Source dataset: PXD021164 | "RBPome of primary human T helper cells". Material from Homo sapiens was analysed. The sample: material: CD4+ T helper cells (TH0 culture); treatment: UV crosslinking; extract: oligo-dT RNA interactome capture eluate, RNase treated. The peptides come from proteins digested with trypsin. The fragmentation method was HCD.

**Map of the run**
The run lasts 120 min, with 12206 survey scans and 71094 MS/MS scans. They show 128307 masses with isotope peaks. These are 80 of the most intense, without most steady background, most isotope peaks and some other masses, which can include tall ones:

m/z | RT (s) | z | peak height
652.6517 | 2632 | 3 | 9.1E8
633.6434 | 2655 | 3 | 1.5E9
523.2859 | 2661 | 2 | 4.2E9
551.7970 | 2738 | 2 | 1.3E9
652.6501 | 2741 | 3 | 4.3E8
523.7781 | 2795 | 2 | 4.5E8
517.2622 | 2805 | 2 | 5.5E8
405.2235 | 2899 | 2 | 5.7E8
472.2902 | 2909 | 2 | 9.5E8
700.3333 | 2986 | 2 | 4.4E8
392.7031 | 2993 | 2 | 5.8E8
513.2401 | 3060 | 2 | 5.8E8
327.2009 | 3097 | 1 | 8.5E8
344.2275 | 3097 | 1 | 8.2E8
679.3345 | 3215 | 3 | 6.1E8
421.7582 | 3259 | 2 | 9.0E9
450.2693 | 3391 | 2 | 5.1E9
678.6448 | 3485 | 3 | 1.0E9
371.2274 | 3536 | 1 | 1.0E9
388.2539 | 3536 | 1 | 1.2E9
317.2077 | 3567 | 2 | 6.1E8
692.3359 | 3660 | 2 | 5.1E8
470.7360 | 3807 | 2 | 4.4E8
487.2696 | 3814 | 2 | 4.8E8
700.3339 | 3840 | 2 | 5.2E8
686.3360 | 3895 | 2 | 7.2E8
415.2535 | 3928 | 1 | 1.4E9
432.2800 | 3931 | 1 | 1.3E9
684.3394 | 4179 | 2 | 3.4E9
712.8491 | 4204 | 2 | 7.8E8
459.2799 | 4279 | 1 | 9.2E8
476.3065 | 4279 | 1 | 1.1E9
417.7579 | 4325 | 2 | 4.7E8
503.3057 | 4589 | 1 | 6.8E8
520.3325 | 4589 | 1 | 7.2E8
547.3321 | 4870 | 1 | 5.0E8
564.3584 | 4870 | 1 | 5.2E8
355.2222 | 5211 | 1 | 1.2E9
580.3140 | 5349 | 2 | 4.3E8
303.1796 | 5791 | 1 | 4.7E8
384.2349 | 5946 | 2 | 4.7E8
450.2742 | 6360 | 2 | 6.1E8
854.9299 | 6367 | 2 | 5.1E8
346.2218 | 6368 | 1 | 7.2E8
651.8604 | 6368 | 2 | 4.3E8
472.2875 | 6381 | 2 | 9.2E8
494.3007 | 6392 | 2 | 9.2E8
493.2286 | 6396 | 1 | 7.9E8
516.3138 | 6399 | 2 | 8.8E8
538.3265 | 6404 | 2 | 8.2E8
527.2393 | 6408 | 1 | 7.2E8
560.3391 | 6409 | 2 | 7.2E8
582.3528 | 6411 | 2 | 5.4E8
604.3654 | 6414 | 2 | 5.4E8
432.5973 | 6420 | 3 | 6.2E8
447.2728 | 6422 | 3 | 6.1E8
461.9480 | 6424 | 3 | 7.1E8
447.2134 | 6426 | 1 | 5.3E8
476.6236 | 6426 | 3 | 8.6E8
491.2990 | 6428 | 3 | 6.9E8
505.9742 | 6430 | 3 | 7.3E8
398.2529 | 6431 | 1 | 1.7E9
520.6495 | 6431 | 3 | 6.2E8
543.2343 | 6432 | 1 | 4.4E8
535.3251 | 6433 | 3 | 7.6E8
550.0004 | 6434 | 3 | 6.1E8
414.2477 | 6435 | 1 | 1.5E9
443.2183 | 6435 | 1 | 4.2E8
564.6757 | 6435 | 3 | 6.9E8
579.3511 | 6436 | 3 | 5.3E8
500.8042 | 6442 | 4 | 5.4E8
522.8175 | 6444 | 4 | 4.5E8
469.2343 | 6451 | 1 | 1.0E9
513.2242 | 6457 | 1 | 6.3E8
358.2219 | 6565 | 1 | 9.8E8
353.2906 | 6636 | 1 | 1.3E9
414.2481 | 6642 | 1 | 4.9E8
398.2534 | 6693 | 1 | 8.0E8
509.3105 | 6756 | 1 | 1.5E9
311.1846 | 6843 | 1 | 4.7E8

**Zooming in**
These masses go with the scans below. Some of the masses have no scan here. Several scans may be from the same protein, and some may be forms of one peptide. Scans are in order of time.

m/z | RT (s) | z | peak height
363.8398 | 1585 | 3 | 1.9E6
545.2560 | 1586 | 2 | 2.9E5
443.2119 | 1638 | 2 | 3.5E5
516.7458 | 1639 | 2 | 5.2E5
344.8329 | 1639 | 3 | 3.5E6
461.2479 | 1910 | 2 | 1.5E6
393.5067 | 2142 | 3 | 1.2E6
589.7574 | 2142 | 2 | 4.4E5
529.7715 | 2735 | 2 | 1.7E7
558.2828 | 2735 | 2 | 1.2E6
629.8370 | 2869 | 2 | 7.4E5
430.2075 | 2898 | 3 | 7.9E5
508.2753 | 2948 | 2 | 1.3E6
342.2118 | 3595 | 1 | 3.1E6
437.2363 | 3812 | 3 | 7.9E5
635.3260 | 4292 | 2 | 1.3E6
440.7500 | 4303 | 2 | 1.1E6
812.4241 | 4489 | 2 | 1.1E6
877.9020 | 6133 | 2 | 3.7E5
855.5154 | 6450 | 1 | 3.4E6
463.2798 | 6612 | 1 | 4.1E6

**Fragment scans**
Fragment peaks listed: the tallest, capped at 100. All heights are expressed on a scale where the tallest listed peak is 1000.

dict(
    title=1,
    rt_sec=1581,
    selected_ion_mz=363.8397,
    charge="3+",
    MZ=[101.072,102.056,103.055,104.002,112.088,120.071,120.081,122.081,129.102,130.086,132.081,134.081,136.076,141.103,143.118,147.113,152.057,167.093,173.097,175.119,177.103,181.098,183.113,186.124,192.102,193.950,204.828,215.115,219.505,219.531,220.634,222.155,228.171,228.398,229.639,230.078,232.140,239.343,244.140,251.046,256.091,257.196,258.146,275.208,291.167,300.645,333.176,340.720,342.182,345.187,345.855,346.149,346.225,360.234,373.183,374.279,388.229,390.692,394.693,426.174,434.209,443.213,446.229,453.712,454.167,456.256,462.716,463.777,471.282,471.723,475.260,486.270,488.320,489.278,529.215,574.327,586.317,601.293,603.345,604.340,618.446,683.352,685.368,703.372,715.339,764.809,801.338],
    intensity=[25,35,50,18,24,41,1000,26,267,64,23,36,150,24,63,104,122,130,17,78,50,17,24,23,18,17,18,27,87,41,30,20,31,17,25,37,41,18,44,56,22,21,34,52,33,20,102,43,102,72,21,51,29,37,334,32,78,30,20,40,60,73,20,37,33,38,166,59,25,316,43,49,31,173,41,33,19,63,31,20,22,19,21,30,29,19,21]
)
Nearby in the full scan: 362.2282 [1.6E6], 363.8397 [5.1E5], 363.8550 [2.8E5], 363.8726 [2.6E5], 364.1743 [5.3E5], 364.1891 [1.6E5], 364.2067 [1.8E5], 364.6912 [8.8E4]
Ranked matches:
#1 FGSDH[Carbamidomethyl]TGVGR - 90%
From: Shiftless antiviral inhibitor of ribosomal frameshifting protein (SHFL, Q9NUL5)
Peak labels: [(175.119, "y1"), (232.140, "y2"), (388.229, "y4"), (489.278, "y5"), (683.352, "y6"), (342.182, "y6^2+"), (443.213, "y8^2+"), (471.723, "y9^2+"), (215.115, "y2-NH3"), (333.176, "y6-H2O^2+"), (390.692, "y7-H2O^2+"), (434.209, "y8-H2O^2+"), (462.716, "y9-H2O^2+"), (177.103, "a2"), (258.146, "int. TGV"), (454.167, "int. GSDH[Carbamidomethyl]"), (112.088, "immonium R-NH3"), (120.081, "immonium F")]

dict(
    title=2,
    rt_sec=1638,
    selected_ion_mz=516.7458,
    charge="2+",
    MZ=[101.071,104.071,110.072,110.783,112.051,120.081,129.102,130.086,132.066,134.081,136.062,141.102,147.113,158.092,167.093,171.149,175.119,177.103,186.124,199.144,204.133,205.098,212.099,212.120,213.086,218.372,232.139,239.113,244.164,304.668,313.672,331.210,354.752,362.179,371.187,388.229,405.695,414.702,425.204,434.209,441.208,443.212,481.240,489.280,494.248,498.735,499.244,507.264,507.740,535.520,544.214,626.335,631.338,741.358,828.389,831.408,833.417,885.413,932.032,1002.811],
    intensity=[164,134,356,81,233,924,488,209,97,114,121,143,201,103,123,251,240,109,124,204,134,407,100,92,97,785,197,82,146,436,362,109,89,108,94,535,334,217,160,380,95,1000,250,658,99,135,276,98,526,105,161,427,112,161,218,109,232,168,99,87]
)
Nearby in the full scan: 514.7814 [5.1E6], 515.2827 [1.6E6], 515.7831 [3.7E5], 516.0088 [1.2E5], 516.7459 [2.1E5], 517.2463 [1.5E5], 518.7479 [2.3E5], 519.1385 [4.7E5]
Relative to scan 1, the neutral mass is about 57.02 Da lighter. The peaks in common include scan 1's y1, y2, y4 and y5. Moved by the same mass, divided by the ion's charge: that scan's y6 to 626.335, y6^2+ to 313.672, y8^2+ to 414.702, y9^2+ to 443.212.
Ranked matches:
#1 FGSDHTGVGR - 99%
From: Shiftless antiviral inhibitor of ribosomal frameshifting protein (SHFL, Q9NUL5)
Peak labels: [(175.119, "y1"), (232.139, "y2"), (331.210, "y3"), (388.229, "y4"), (489.280, "y5"), (626.335, "y6"), (313.672, "y6^2+"), (741.358, "y7"), (371.187, "y7^2+"), (828.389, "y8"), (414.702, "y8^2+"), (885.413, "y9"), (443.212, "y9^2+"), (205.098, "b2"), (544.214, "b5"), (158.092, "y1-NH3"), (304.668, "y6-H2O^2+"), (362.179, "y7-H2O^2+"), (405.695, "y8-H2O^2+"), (434.209, "y9-H2O^2+"), (177.103, "a2"), (507.740, "prec-H2O^2+"), (239.113, "int. HT"), (110.072, "immonium H"), (120.081, "immonium F")]

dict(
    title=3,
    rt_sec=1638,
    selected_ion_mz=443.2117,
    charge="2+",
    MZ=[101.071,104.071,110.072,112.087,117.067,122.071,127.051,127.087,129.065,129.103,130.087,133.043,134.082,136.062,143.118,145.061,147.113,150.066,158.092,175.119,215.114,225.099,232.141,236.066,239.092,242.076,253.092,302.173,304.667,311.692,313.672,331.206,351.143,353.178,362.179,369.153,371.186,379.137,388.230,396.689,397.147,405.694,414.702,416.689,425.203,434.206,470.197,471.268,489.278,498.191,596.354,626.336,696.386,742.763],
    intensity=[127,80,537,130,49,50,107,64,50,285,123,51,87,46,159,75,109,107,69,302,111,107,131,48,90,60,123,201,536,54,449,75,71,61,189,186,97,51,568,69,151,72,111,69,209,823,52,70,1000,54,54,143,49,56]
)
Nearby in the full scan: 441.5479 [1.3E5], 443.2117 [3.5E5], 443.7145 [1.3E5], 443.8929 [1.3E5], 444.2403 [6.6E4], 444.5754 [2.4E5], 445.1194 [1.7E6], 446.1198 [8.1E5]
Relative to scan 2, the neutral mass is about 147.07 Da lighter. The two peak together, so the shorter may have broken off the longer in the ion source. The peaks in common include scan 2's y2, y3, y4, y5, y6, y6^2+, y7^2+ and y8^2+. Moved by the same mass: scan 2's b5 to 397.147 (b4 here).
Ranked matches:
#1 GSDHTGVGR - 99%
From: Shiftless antiviral inhibitor of ribosomal frameshifting protein (SHFL, Q9NUL5)
Peak labels: [(175.119, "y1"), (232.141, "y2"), (331.206, "y3"), (388.230, "y4"), (489.278, "y5"), (626.336, "y6"), (313.672, "y6^2+"), (371.186, "y7^2+"), (414.702, "y8^2+"), (145.061, "b2"), (397.147, "b4"), (498.191, "b5"), (158.092, "y1-NH3"), (215.114, "y2-NH3"), (471.268, "y5-H2O"), (304.667, "y6-H2O^2+"), (362.179, "y7-H2O^2+"), (405.694, "y8-H2O^2+"), (127.051, "b2-H2O"), (242.076, "b3-H2O"), (379.137, "b4-H2O"), (117.067, "a2"), (369.153, "a4"), (470.197, "a5"), (434.206, "prec-H2O^2+"), (225.099, "int. DH-CO"), (253.092, "int. DH"), (110.072, "immonium H"), (112.087, "immonium R-NH3")]

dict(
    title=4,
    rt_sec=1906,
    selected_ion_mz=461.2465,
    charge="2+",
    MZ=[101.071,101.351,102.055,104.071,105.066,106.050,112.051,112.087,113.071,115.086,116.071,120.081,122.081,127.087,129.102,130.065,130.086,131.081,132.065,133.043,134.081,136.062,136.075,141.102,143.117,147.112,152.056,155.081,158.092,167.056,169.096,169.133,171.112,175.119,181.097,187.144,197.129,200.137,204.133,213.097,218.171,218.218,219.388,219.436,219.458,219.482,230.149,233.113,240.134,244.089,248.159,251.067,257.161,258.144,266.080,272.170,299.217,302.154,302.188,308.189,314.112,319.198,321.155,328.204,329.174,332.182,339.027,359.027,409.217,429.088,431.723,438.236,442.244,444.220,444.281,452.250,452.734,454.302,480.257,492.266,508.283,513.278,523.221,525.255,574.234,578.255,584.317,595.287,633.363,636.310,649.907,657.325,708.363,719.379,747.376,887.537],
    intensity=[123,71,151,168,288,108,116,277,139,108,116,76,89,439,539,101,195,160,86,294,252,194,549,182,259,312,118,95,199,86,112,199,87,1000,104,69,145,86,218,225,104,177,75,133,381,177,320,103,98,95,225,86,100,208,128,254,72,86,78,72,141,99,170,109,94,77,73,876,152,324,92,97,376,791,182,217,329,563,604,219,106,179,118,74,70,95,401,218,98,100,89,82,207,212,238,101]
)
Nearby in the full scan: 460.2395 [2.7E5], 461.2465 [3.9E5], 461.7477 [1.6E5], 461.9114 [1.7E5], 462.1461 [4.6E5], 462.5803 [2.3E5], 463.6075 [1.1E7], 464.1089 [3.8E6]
Ranked matches:
#1 [Carbamidomethyl]-RLDAAYR - 85%
#2 none of these - 15%
From: YTH domain-containing family protein 2 (YTHDF2, Q9Y5A9) (or a close relative)
Peak labels: [(175.119, "y1"), (409.217, "y3"), (480.257, "y4"), (595.287, "y5"), (708.363, "y6"), (442.244, "b3"), (513.278, "b4"), (584.317, "b5"), (747.376, "b6"), (158.092, "y1-NH3"), (321.155, "y2-NH3"), (578.255, "y5-NH3"), (299.217, "a2"), (719.379, "a6"), (452.250, "prec-H2O^2+"), (452.734, "prec-NH3^2+"), (112.087, "immonium R-NH3"), (136.075, "immonium Y")]

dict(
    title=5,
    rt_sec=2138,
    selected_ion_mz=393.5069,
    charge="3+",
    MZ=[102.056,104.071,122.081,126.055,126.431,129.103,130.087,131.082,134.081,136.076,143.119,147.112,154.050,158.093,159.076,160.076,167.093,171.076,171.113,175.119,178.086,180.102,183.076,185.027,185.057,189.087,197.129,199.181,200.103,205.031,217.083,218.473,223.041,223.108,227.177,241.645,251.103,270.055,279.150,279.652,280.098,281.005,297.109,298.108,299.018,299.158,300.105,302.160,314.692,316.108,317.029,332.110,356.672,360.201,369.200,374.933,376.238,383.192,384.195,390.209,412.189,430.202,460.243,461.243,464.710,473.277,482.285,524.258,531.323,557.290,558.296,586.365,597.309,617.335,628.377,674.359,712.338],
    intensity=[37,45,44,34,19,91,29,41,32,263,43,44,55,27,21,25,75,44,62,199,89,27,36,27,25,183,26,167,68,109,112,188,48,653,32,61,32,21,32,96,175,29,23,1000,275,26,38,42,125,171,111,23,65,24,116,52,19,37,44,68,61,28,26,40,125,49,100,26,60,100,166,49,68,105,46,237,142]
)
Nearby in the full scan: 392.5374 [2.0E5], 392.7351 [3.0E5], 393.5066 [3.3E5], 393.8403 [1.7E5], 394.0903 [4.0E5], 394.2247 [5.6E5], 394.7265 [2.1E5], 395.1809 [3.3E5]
Ranked matches:
#1 SYSEDDIH[Carbamidomethyl]R - 90%
From: YTH domain-containing family protein 2 (YTHDF2, Q9Y5A9) (or a close relative)
Peak labels: [(175.119, "y1"), (369.200, "y2"), (482.285, "y3"), (241.645, "y3^2+"), (597.309, "y4"), (299.158, "y4^2+"), (712.338, "y5"), (356.672, "y5^2+"), (464.710, "y7^2+"), (251.103, "b2"), (158.093, "y1-NH3"), (412.189, "y6-H2O^2+"), (223.108, "a2"), (332.110, "int. SED"), (102.056, "immonium E"), (136.076, "immonium Y")]

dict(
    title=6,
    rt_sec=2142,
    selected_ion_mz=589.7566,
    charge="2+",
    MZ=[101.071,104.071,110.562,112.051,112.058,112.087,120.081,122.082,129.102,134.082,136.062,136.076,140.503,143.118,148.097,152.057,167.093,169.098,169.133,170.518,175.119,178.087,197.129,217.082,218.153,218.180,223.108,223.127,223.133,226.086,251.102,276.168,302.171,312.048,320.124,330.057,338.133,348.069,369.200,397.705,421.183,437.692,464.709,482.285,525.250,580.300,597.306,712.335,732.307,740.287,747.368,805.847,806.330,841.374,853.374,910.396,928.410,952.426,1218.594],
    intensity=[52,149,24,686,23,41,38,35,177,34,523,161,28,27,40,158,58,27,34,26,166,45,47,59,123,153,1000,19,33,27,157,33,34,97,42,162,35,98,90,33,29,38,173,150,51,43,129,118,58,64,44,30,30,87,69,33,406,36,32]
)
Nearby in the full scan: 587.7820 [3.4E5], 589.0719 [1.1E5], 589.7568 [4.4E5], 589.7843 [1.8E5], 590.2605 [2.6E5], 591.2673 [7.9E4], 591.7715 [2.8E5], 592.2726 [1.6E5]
Same neutral mass as scan 5, at another charge and at about the same time. The peaks in common include scan 5's b2, y1, y2, y3, y4, y5 and y7^2+.
Ranked matches:
#1 SYSEDDIH[Carbamidomethyl]R - 90%
From: YTH domain-containing family protein 2 (YTHDF2, Q9Y5A9) (or a close relative)
Peak labels: [(175.119, "y1"), (369.200, "y2"), (482.285, "y3"), (597.306, "y4"), (712.335, "y5"), (841.374, "y6"), (928.410, "y7"), (464.709, "y7^2+"), (251.102, "b2"), (338.133, "b3"), (910.396, "y7-H2O"), (320.124, "b3-H2O"), (223.108, "a2"), (217.082, "int. SE"), (112.087, "immonium R-NH3"), (136.076, "immonium Y")]

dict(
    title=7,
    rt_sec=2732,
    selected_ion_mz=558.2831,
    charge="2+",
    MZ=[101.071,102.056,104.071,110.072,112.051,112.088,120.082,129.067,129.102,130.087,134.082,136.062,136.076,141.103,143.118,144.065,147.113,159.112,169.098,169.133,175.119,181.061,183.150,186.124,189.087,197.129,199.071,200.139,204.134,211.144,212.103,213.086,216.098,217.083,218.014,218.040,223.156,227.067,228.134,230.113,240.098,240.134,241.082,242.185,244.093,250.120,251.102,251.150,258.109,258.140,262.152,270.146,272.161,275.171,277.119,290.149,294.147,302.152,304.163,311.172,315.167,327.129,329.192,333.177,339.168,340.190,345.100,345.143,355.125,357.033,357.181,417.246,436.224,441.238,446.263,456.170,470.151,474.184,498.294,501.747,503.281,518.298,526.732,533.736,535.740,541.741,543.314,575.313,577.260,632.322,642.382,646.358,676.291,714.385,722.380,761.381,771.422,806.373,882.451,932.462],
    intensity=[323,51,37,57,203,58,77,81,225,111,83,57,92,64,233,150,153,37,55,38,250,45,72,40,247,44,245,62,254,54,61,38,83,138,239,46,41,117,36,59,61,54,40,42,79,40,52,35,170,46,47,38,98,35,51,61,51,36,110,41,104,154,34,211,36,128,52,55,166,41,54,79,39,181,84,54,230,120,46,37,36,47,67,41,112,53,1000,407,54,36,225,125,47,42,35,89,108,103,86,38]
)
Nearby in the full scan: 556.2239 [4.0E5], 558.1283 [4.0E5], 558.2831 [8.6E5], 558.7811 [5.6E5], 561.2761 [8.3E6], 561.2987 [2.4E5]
Ranked matches:
#1 DTQEVPLE[Carbamidomethyl]K - 75%
#2 none of these - 25%
From: YTH domain-containing family protein 2 (YTHDF2, Q9Y5A9) (or a close relative), if the peptide is right
Peak labels: [(147.113, "y1"), (333.177, "y2"), (446.263, "y3"), (543.314, "y4"), (272.161, "y4^2+"), (642.382, "y5"), (771.422, "y6"), (217.083, "b2"), (345.143, "b3"), (474.184, "b4"), (129.102, "y1-H2O"), (130.087, "y1-NH3"), (315.167, "y2-H2O"), (882.451, "y7-NH3"), (441.238, "y7-H2O^2+"), (199.071, "b2-H2O"), (327.129, "b3-H2O"), (456.170, "b4-H2O"), (189.087, "a2"), (101.071, "immonium Q"), (102.056, "immonium E")]

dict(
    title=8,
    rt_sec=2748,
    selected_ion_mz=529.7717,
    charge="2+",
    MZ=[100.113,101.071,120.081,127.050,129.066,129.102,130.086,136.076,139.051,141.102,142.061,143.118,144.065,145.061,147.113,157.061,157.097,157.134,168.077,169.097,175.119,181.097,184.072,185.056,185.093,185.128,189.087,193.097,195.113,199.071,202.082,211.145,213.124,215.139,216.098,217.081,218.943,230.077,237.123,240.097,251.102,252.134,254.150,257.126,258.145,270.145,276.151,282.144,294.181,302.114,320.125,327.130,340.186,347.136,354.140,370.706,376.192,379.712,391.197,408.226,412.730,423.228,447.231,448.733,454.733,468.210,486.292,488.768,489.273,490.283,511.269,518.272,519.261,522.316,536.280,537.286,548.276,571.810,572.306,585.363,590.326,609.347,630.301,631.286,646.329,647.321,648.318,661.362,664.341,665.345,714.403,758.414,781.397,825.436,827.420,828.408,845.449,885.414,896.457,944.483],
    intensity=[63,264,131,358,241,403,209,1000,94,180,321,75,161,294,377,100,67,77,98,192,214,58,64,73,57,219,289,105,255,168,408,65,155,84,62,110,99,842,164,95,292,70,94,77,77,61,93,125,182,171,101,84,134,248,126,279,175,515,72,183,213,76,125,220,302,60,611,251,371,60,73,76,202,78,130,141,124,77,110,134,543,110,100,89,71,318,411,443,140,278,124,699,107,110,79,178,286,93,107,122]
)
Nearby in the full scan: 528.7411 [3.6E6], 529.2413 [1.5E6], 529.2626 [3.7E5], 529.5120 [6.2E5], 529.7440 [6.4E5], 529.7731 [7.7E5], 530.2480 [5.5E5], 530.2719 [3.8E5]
Ranked matches:
#1 DTQEVPLEK - 90%
From: YTH domain-containing family protein 2 (YTHDF2, Q9Y5A9) (or a close relative)
Peak labels: [(147.113, "y1"), (486.292, "y4"), (585.363, "y5"), (714.403, "y6"), (217.081, "b2"), (129.102, "y1-H2O"), (130.086, "y1-NH3"), (258.145, "y2-H2O"), (825.436, "y7-NH3"), (412.730, "y7-H2O^2+"), (199.071, "b2-H2O"), (327.130, "b3-H2O"), (189.087, "a2"), (101.071, "immonium Q")]

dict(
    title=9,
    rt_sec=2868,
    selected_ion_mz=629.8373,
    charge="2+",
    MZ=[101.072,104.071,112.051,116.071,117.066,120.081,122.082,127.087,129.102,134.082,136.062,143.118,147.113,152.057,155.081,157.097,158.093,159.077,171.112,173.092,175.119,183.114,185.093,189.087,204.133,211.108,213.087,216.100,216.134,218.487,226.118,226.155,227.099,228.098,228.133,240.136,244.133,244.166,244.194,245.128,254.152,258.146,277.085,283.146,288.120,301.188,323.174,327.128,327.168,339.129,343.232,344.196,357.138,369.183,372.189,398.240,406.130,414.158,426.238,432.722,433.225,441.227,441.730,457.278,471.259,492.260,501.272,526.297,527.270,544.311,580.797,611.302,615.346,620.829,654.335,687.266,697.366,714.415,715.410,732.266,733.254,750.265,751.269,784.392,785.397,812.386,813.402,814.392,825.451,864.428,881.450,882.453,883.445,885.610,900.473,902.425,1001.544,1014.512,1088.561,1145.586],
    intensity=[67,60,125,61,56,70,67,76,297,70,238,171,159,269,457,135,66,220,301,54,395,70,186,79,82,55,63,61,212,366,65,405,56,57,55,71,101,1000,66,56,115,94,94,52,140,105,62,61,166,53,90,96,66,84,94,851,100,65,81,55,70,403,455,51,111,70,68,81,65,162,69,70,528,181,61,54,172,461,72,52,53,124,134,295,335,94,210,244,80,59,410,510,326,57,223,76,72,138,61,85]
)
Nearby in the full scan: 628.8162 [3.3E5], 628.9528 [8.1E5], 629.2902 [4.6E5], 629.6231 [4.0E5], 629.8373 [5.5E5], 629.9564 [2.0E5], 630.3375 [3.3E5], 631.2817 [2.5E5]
Ranked matches:
#1 LGSTE[Carbamidomethyl]VASNVPK - 90%
From: YTH domain-containing family protein 2 (YTHDF2, Q9Y5A9)
Peak labels: [(147.113, "y1"), (244.166, "y2"), (343.232, "y3"), (457.278, "y4"), (544.311, "y5"), (615.346, "y6"), (714.415, "y7"), (900.473, "y8"), (501.272, "y9^2+"), (1088.561, "y10"), (1145.586, "y11"), (171.112, "b2"), (258.146, "b3"), (129.102, "y1-H2O"), (226.155, "y2-H2O"), (526.297, "y5-H2O"), (883.445, "y8-NH3"), (492.260, "y9-H2O^2+"), (240.136, "b3-H2O"), (784.392, "b8-H2O"), (143.118, "a2"), (620.829, "prec-H2O^2+"), (372.189, "int. VASN")]

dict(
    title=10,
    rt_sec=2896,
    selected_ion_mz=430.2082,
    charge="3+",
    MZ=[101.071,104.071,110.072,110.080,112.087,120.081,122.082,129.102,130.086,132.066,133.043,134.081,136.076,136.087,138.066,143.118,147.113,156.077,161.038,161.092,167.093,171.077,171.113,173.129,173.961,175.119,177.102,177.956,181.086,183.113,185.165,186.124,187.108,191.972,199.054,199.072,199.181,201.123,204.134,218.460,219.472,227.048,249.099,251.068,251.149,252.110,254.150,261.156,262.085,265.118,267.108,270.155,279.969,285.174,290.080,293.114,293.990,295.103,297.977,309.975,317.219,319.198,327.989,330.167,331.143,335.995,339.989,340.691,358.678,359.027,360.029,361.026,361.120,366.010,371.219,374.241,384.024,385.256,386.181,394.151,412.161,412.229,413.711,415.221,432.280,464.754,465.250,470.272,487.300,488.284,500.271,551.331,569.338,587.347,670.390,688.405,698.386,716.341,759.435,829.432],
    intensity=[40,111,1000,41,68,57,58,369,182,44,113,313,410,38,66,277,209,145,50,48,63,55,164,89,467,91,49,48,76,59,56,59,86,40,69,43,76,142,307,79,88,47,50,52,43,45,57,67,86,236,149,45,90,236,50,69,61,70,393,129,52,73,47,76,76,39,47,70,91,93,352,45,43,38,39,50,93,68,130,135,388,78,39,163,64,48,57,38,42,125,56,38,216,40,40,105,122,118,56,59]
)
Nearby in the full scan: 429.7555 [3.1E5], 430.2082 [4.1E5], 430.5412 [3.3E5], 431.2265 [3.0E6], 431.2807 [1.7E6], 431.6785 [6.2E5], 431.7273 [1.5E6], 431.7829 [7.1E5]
Ranked matches:
#1 C[Carbamidomethyl]EAVIGH[Carbamidomethyl]FNGK - 90%
From: RNA-binding motif, single-stranded-interacting protein 1 (RBMS1, P29558)
Peak labels: [(147.113, "y1"), (204.134, "y2"), (465.250, "y4"), (330.167, "y5^2+"), (716.341, "y6"), (358.678, "y6^2+"), (829.432, "y7"), (415.221, "y7^2+"), (464.754, "y8^2+"), (500.271, "y9^2+"), (290.080, "b2"), (361.120, "b3"), (129.102, "y1-H2O"), (130.086, "y1-NH3"), (186.124, "y2-H2O"), (187.108, "y2-NH3"), (133.043, "a1"), (262.085, "a2"), (110.072, "immonium H"), (120.081, "immonium F")]

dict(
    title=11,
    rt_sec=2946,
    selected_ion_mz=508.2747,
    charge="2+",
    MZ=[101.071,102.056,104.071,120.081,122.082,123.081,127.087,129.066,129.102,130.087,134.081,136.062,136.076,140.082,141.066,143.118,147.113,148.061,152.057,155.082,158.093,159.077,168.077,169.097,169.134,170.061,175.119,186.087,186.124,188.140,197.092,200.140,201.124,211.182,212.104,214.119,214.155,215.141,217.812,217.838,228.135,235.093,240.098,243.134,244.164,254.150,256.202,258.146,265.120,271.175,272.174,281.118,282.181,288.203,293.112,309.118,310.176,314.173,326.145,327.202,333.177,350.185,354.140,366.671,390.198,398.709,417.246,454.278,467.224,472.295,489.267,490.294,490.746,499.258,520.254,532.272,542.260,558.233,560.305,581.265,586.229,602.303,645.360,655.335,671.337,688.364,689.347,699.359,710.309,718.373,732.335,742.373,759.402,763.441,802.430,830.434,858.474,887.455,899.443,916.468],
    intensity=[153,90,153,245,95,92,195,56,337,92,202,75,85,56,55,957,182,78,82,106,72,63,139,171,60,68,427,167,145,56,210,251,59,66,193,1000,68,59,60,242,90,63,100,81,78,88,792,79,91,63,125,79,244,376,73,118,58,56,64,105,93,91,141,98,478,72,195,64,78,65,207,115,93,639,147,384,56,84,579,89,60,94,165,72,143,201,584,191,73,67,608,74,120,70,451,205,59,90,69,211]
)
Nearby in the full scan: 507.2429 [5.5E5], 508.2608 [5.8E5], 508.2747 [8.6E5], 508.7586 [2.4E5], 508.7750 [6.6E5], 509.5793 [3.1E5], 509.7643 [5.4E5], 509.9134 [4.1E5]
Ranked matches:
#1 VNIEAVGGEK - 99%
From: Terminal uridylyltransferase 4 (TUT4, Q5TAX3)
Peak labels: [(147.113, "y1"), (333.177, "y3"), (390.198, "y4"), (489.267, "y5"), (560.305, "y6"), (689.347, "y7"), (802.430, "y8"), (916.468, "y9"), (214.119, "b2"), (327.202, "b3"), (129.102, "y1-H2O"), (130.087, "y1-NH3"), (258.146, "y2-H2O"), (671.337, "y7-H2O"), (899.443, "y9-NH3"), (197.092, "b2-NH3"), (310.176, "b3-NH3"), (186.124, "a2"), (228.135, "int. AVG"), (314.173, "int. IEA"), (102.056, "immonium E")]

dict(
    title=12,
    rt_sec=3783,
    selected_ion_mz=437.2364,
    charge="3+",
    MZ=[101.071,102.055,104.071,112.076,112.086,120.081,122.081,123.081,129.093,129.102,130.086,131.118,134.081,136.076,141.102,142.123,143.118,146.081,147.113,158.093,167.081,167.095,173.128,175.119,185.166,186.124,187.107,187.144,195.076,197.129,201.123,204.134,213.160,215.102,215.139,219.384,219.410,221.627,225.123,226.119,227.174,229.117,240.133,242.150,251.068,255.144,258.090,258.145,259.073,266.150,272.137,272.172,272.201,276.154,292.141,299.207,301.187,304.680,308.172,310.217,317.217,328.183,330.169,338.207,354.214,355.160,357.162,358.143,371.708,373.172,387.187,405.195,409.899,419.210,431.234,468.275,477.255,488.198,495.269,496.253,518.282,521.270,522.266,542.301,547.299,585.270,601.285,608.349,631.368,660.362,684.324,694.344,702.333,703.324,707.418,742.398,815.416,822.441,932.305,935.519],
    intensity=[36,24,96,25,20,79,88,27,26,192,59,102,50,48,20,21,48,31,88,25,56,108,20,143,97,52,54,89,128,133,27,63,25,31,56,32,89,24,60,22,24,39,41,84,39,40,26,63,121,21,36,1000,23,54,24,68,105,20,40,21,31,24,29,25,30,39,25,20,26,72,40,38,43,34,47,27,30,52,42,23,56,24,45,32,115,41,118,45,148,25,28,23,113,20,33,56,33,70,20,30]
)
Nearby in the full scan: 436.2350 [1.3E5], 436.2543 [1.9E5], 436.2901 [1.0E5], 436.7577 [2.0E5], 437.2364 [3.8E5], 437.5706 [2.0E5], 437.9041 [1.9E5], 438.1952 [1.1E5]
Ranked matches:
#1 QM[Oxidation]VIDVLH[Carbamidomethyl]PGK - 90%
From: Small ribosomal subunit protein eS24 (RPS24, P62847)
Peak labels: [(147.113, "y1"), (204.134, "y2"), (301.187, "y3"), (495.269, "y4"), (608.349, "y5"), (304.680, "y5^2+"), (707.418, "y6"), (354.214, "y6^2+"), (822.441, "y7"), (935.519, "y8"), (468.275, "y8^2+"), (129.102, "y1-H2O"), (130.086, "y1-NH3"), (186.124, "y2-H2O"), (187.107, "y2-NH3"), (477.255, "y4-H2O"), (258.090, "b2-H2O"), (259.073, "b2-NH3"), (357.162, "b3-H2O"), (358.143, "b3-NH3"), (585.270, "b5-H2O"), (496.253, "b8-H2O^2+"), (101.071, "a1"), (431.234, "prec-H2O^3+")]

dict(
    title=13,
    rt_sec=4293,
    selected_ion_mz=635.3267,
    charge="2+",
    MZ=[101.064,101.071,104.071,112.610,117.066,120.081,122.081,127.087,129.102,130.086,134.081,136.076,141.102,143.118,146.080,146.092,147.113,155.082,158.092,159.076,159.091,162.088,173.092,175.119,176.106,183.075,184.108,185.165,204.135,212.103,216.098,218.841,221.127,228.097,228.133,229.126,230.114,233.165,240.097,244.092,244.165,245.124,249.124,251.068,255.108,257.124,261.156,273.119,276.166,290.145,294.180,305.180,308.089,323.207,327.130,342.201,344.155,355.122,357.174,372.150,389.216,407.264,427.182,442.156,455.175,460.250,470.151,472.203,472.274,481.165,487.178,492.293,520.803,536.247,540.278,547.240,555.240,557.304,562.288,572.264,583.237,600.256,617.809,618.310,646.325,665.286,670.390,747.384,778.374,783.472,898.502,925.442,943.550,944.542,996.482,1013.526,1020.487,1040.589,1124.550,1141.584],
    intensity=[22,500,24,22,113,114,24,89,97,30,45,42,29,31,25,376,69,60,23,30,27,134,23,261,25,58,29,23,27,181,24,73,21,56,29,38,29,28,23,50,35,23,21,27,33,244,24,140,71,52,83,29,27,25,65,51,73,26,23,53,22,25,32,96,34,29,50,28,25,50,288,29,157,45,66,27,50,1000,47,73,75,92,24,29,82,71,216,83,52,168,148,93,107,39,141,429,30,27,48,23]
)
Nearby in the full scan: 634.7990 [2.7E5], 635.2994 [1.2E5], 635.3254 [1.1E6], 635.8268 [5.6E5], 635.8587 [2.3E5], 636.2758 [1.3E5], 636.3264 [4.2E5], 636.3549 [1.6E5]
Ranked matches:
#1 [Carbamidomethyl]-AQDDLIPAVDR - 80%
#2 none of these - 20%
From: Shiftless antiviral inhibitor of ribosomal frameshifting protein (SHFL, Q9NUL5), if the peptide is right
Peak labels: [(175.119, "y1"), (290.145, "y2"), (389.216, "y3"), (460.250, "y4"), (557.304, "y5"), (670.390, "y6"), (783.472, "y7"), (898.502, "y8"), (1013.526, "y9"), (1141.584, "y10"), (257.124, "b2"), (372.150, "b3"), (487.178, "b4"), (600.256, "b5"), (158.092, "y1-NH3"), (273.119, "y2-NH3"), (540.278, "y5-NH3"), (1124.550, "y10-NH3"), (562.288, "y10-H2O^2+"), (240.097, "b2-NH3"), (355.122, "b3-NH3"), (470.151, "b4-NH3"), (583.237, "b5-NH3"), (101.071, "a1"), (344.155, "a3"), (572.264, "a5"), (216.098, "int. QD-CO"), (244.092, "int. QD"), (342.201, "int. DLI"), (472.203, "int. QDDL")]

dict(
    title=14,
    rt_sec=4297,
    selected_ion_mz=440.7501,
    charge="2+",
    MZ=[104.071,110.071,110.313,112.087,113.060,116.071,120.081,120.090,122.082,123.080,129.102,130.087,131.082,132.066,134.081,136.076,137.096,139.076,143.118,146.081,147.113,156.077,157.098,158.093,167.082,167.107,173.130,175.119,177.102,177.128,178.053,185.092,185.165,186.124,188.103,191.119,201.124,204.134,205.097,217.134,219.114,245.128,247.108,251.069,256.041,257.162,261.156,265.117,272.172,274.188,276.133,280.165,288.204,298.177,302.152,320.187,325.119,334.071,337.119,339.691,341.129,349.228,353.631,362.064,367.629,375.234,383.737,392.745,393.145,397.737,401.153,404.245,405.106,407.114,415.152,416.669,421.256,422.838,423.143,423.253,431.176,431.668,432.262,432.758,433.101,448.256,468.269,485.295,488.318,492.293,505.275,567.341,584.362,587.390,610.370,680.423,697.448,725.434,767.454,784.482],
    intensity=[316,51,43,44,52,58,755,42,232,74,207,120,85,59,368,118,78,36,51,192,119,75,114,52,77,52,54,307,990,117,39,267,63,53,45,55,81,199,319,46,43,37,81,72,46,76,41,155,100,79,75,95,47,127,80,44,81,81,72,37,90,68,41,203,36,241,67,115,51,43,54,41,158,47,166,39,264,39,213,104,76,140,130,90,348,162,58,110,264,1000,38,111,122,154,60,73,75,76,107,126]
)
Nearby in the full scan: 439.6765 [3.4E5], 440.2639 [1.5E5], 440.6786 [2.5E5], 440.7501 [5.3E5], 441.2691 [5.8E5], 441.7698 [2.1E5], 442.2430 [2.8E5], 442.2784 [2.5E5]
Ranked matches:
#1 EYVISIR via the M+1 peak - 85%
#2 none of these - 15%
From: Terminal uridylyltransferase 4 (TUT4, Q5TAX3)
Peak labels: [(175.119, "y1"), (288.204, "y2"), (375.234, "y3"), (488.318, "y4"), (587.390, "y5"), (158.093, "y1-NH3"), (265.117, "a2"), (112.087, "immonium R-NH3"), (136.076, "immonium Y")]

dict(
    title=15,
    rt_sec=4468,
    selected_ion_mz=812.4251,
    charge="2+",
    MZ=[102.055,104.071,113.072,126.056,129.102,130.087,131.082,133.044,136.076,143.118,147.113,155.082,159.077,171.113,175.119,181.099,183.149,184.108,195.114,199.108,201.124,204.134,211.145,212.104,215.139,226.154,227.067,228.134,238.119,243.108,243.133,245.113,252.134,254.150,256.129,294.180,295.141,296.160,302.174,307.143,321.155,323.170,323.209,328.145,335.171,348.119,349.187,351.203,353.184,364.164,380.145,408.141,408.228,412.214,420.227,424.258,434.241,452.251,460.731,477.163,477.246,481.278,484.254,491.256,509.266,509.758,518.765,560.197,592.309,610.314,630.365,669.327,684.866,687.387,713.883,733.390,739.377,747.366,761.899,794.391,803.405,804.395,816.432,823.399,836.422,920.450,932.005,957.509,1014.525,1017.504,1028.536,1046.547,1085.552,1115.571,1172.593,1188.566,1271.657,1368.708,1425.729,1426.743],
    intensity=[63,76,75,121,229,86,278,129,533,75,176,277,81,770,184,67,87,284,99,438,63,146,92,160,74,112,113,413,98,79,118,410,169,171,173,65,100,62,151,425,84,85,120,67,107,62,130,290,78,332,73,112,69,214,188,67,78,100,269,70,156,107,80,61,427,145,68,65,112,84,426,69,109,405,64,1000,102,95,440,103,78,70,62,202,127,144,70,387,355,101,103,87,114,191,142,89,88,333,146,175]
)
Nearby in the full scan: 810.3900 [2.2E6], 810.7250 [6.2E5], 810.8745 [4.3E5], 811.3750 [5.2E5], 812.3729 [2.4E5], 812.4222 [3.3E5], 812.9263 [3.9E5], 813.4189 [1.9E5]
Ranked matches:
#1 TPPGVSAPTE[Carbamidomethyl]PLLC[Carbamidomethyl]K - 70%
#2 none of these - 30%
From: RNA-binding motif, single-stranded-interacting protein 1 (RBMS1, P29558), if the peptide is right
Peak labels: [(147.113, "y1"), (307.143, "y2"), (420.227, "y3"), (630.365, "y5"), (816.432, "y6"), (1014.525, "y8"), (1085.552, "y9"), (1172.593, "y10"), (1271.657, "y11"), (1425.729, "y13"), (761.899, "y14^2+"), (199.108, "b2"), (296.160, "b3"), (353.184, "b4"), (452.251, "b5"), (610.314, "b7"), (129.102, "y1-H2O"), (130.087, "y1-NH3"), (181.099, "b2-H2O"), (335.171, "b4-H2O"), (434.241, "b5-H2O"), (592.309, "b7-H2O"), (171.113, "a2"), (424.258, "a5"), (803.405, "prec-H2O^2+"), (238.119, "int. SAP-H2O"), (252.134, "int. PPG"), (254.150, "int. PGV"), (256.129, "int. SAP"), (351.203, "int. PPGV"), (133.044, "immonium C(cam)"), (1426.743, "y13 isotope")]

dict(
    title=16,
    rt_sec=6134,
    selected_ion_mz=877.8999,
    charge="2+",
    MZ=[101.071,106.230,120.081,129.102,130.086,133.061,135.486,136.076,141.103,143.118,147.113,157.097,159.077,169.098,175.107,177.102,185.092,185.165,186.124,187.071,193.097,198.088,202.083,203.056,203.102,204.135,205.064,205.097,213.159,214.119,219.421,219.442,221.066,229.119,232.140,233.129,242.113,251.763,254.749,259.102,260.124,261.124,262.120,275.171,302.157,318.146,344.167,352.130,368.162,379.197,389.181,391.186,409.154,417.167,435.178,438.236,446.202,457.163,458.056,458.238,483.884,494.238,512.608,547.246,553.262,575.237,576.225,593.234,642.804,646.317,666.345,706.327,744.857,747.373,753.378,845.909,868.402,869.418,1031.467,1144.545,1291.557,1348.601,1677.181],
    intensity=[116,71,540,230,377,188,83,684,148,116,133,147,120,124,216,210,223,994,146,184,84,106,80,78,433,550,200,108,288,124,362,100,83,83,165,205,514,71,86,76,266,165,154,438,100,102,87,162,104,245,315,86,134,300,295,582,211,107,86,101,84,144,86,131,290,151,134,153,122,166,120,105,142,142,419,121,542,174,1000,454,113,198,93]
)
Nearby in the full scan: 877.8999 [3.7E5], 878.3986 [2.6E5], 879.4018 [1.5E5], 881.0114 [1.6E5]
Ranked matches: none found

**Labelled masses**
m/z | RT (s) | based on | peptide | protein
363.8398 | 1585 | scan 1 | FGSDH[Carbamidomethyl]TGVGR | SHFL
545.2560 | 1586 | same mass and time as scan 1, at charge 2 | FGSDH[Carbamidomethyl]TGVGR | SHFL
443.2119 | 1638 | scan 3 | GSDHTGVGR | SHFL
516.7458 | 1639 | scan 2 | FGSDHTGVGR | SHFL
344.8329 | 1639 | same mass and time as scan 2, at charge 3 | FGSDHTGVGR | SHFL
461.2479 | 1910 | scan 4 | [Carbamidomethyl]-RLDAAYR | YTHDF2 (or a close relative)
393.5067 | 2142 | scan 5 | SYSEDDIH[Carbamidomethyl]R | YTHDF2 (or a close relative)
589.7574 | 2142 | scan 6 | SYSEDDIH[Carbamidomethyl]R | YTHDF2 (or a close relative)
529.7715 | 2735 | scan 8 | DTQEVPLEK | YTHDF2 (or a close relative)
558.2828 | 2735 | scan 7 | DTQEVPLE[Carbamidomethyl]K (uncertain) | YTHDF2 (or a close relative), if the peptide is right
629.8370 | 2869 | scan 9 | LGSTE[Carbamidomethyl]VASNVPK | YTHDF2
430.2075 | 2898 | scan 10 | C[Carbamidomethyl]EAVIGH[Carbamidomethyl]FNGK | RBMS1
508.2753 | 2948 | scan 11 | VNIEAVGGEK | TUT4
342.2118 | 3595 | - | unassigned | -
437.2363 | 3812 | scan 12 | QM[Oxidation]VIDVLH[Carbamidomethyl]PGK | RPS24
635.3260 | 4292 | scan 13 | [Carbamidomethyl]-AQDDLIPAVDR (uncertain) | SHFL, if the peptide is right
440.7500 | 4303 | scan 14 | EYVISIR via the M+1 peak | TUT4
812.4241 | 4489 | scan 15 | TPPGVSAPTE[Carbamidomethyl]PLLC[Carbamidomethyl]K (uncertain) | RBMS1, if the peptide is right
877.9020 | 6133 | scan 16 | unassigned | -
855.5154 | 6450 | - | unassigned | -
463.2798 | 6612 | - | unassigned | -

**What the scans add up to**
- Scans 1, 2 and 3: 2 peptides of Shiftless antiviral inhibitor of ribosomal frameshifting protein (SHFL, Q9NUL5). These scans cover residues 35-44 of its 291 residues. Scan 13 may belong here too.
- Scans 4, 5, 6, 8 and 9: 4 peptides of YTH domain-containing family protein 2 (YTHDF2, Q9Y5A9). These scans cover residues 194-205, 417-425, 441-447 and 528-536 of its 579 residues. 3 of the peptides could also come from a close relative. Scan 7 may belong here too.
- Scans 11 and 14: 2 peptides of Terminal uridylyltransferase 4 (TUT4, Q5TAX3). These scans cover residues 194-203 and 1204-1210 of its 1644 residues.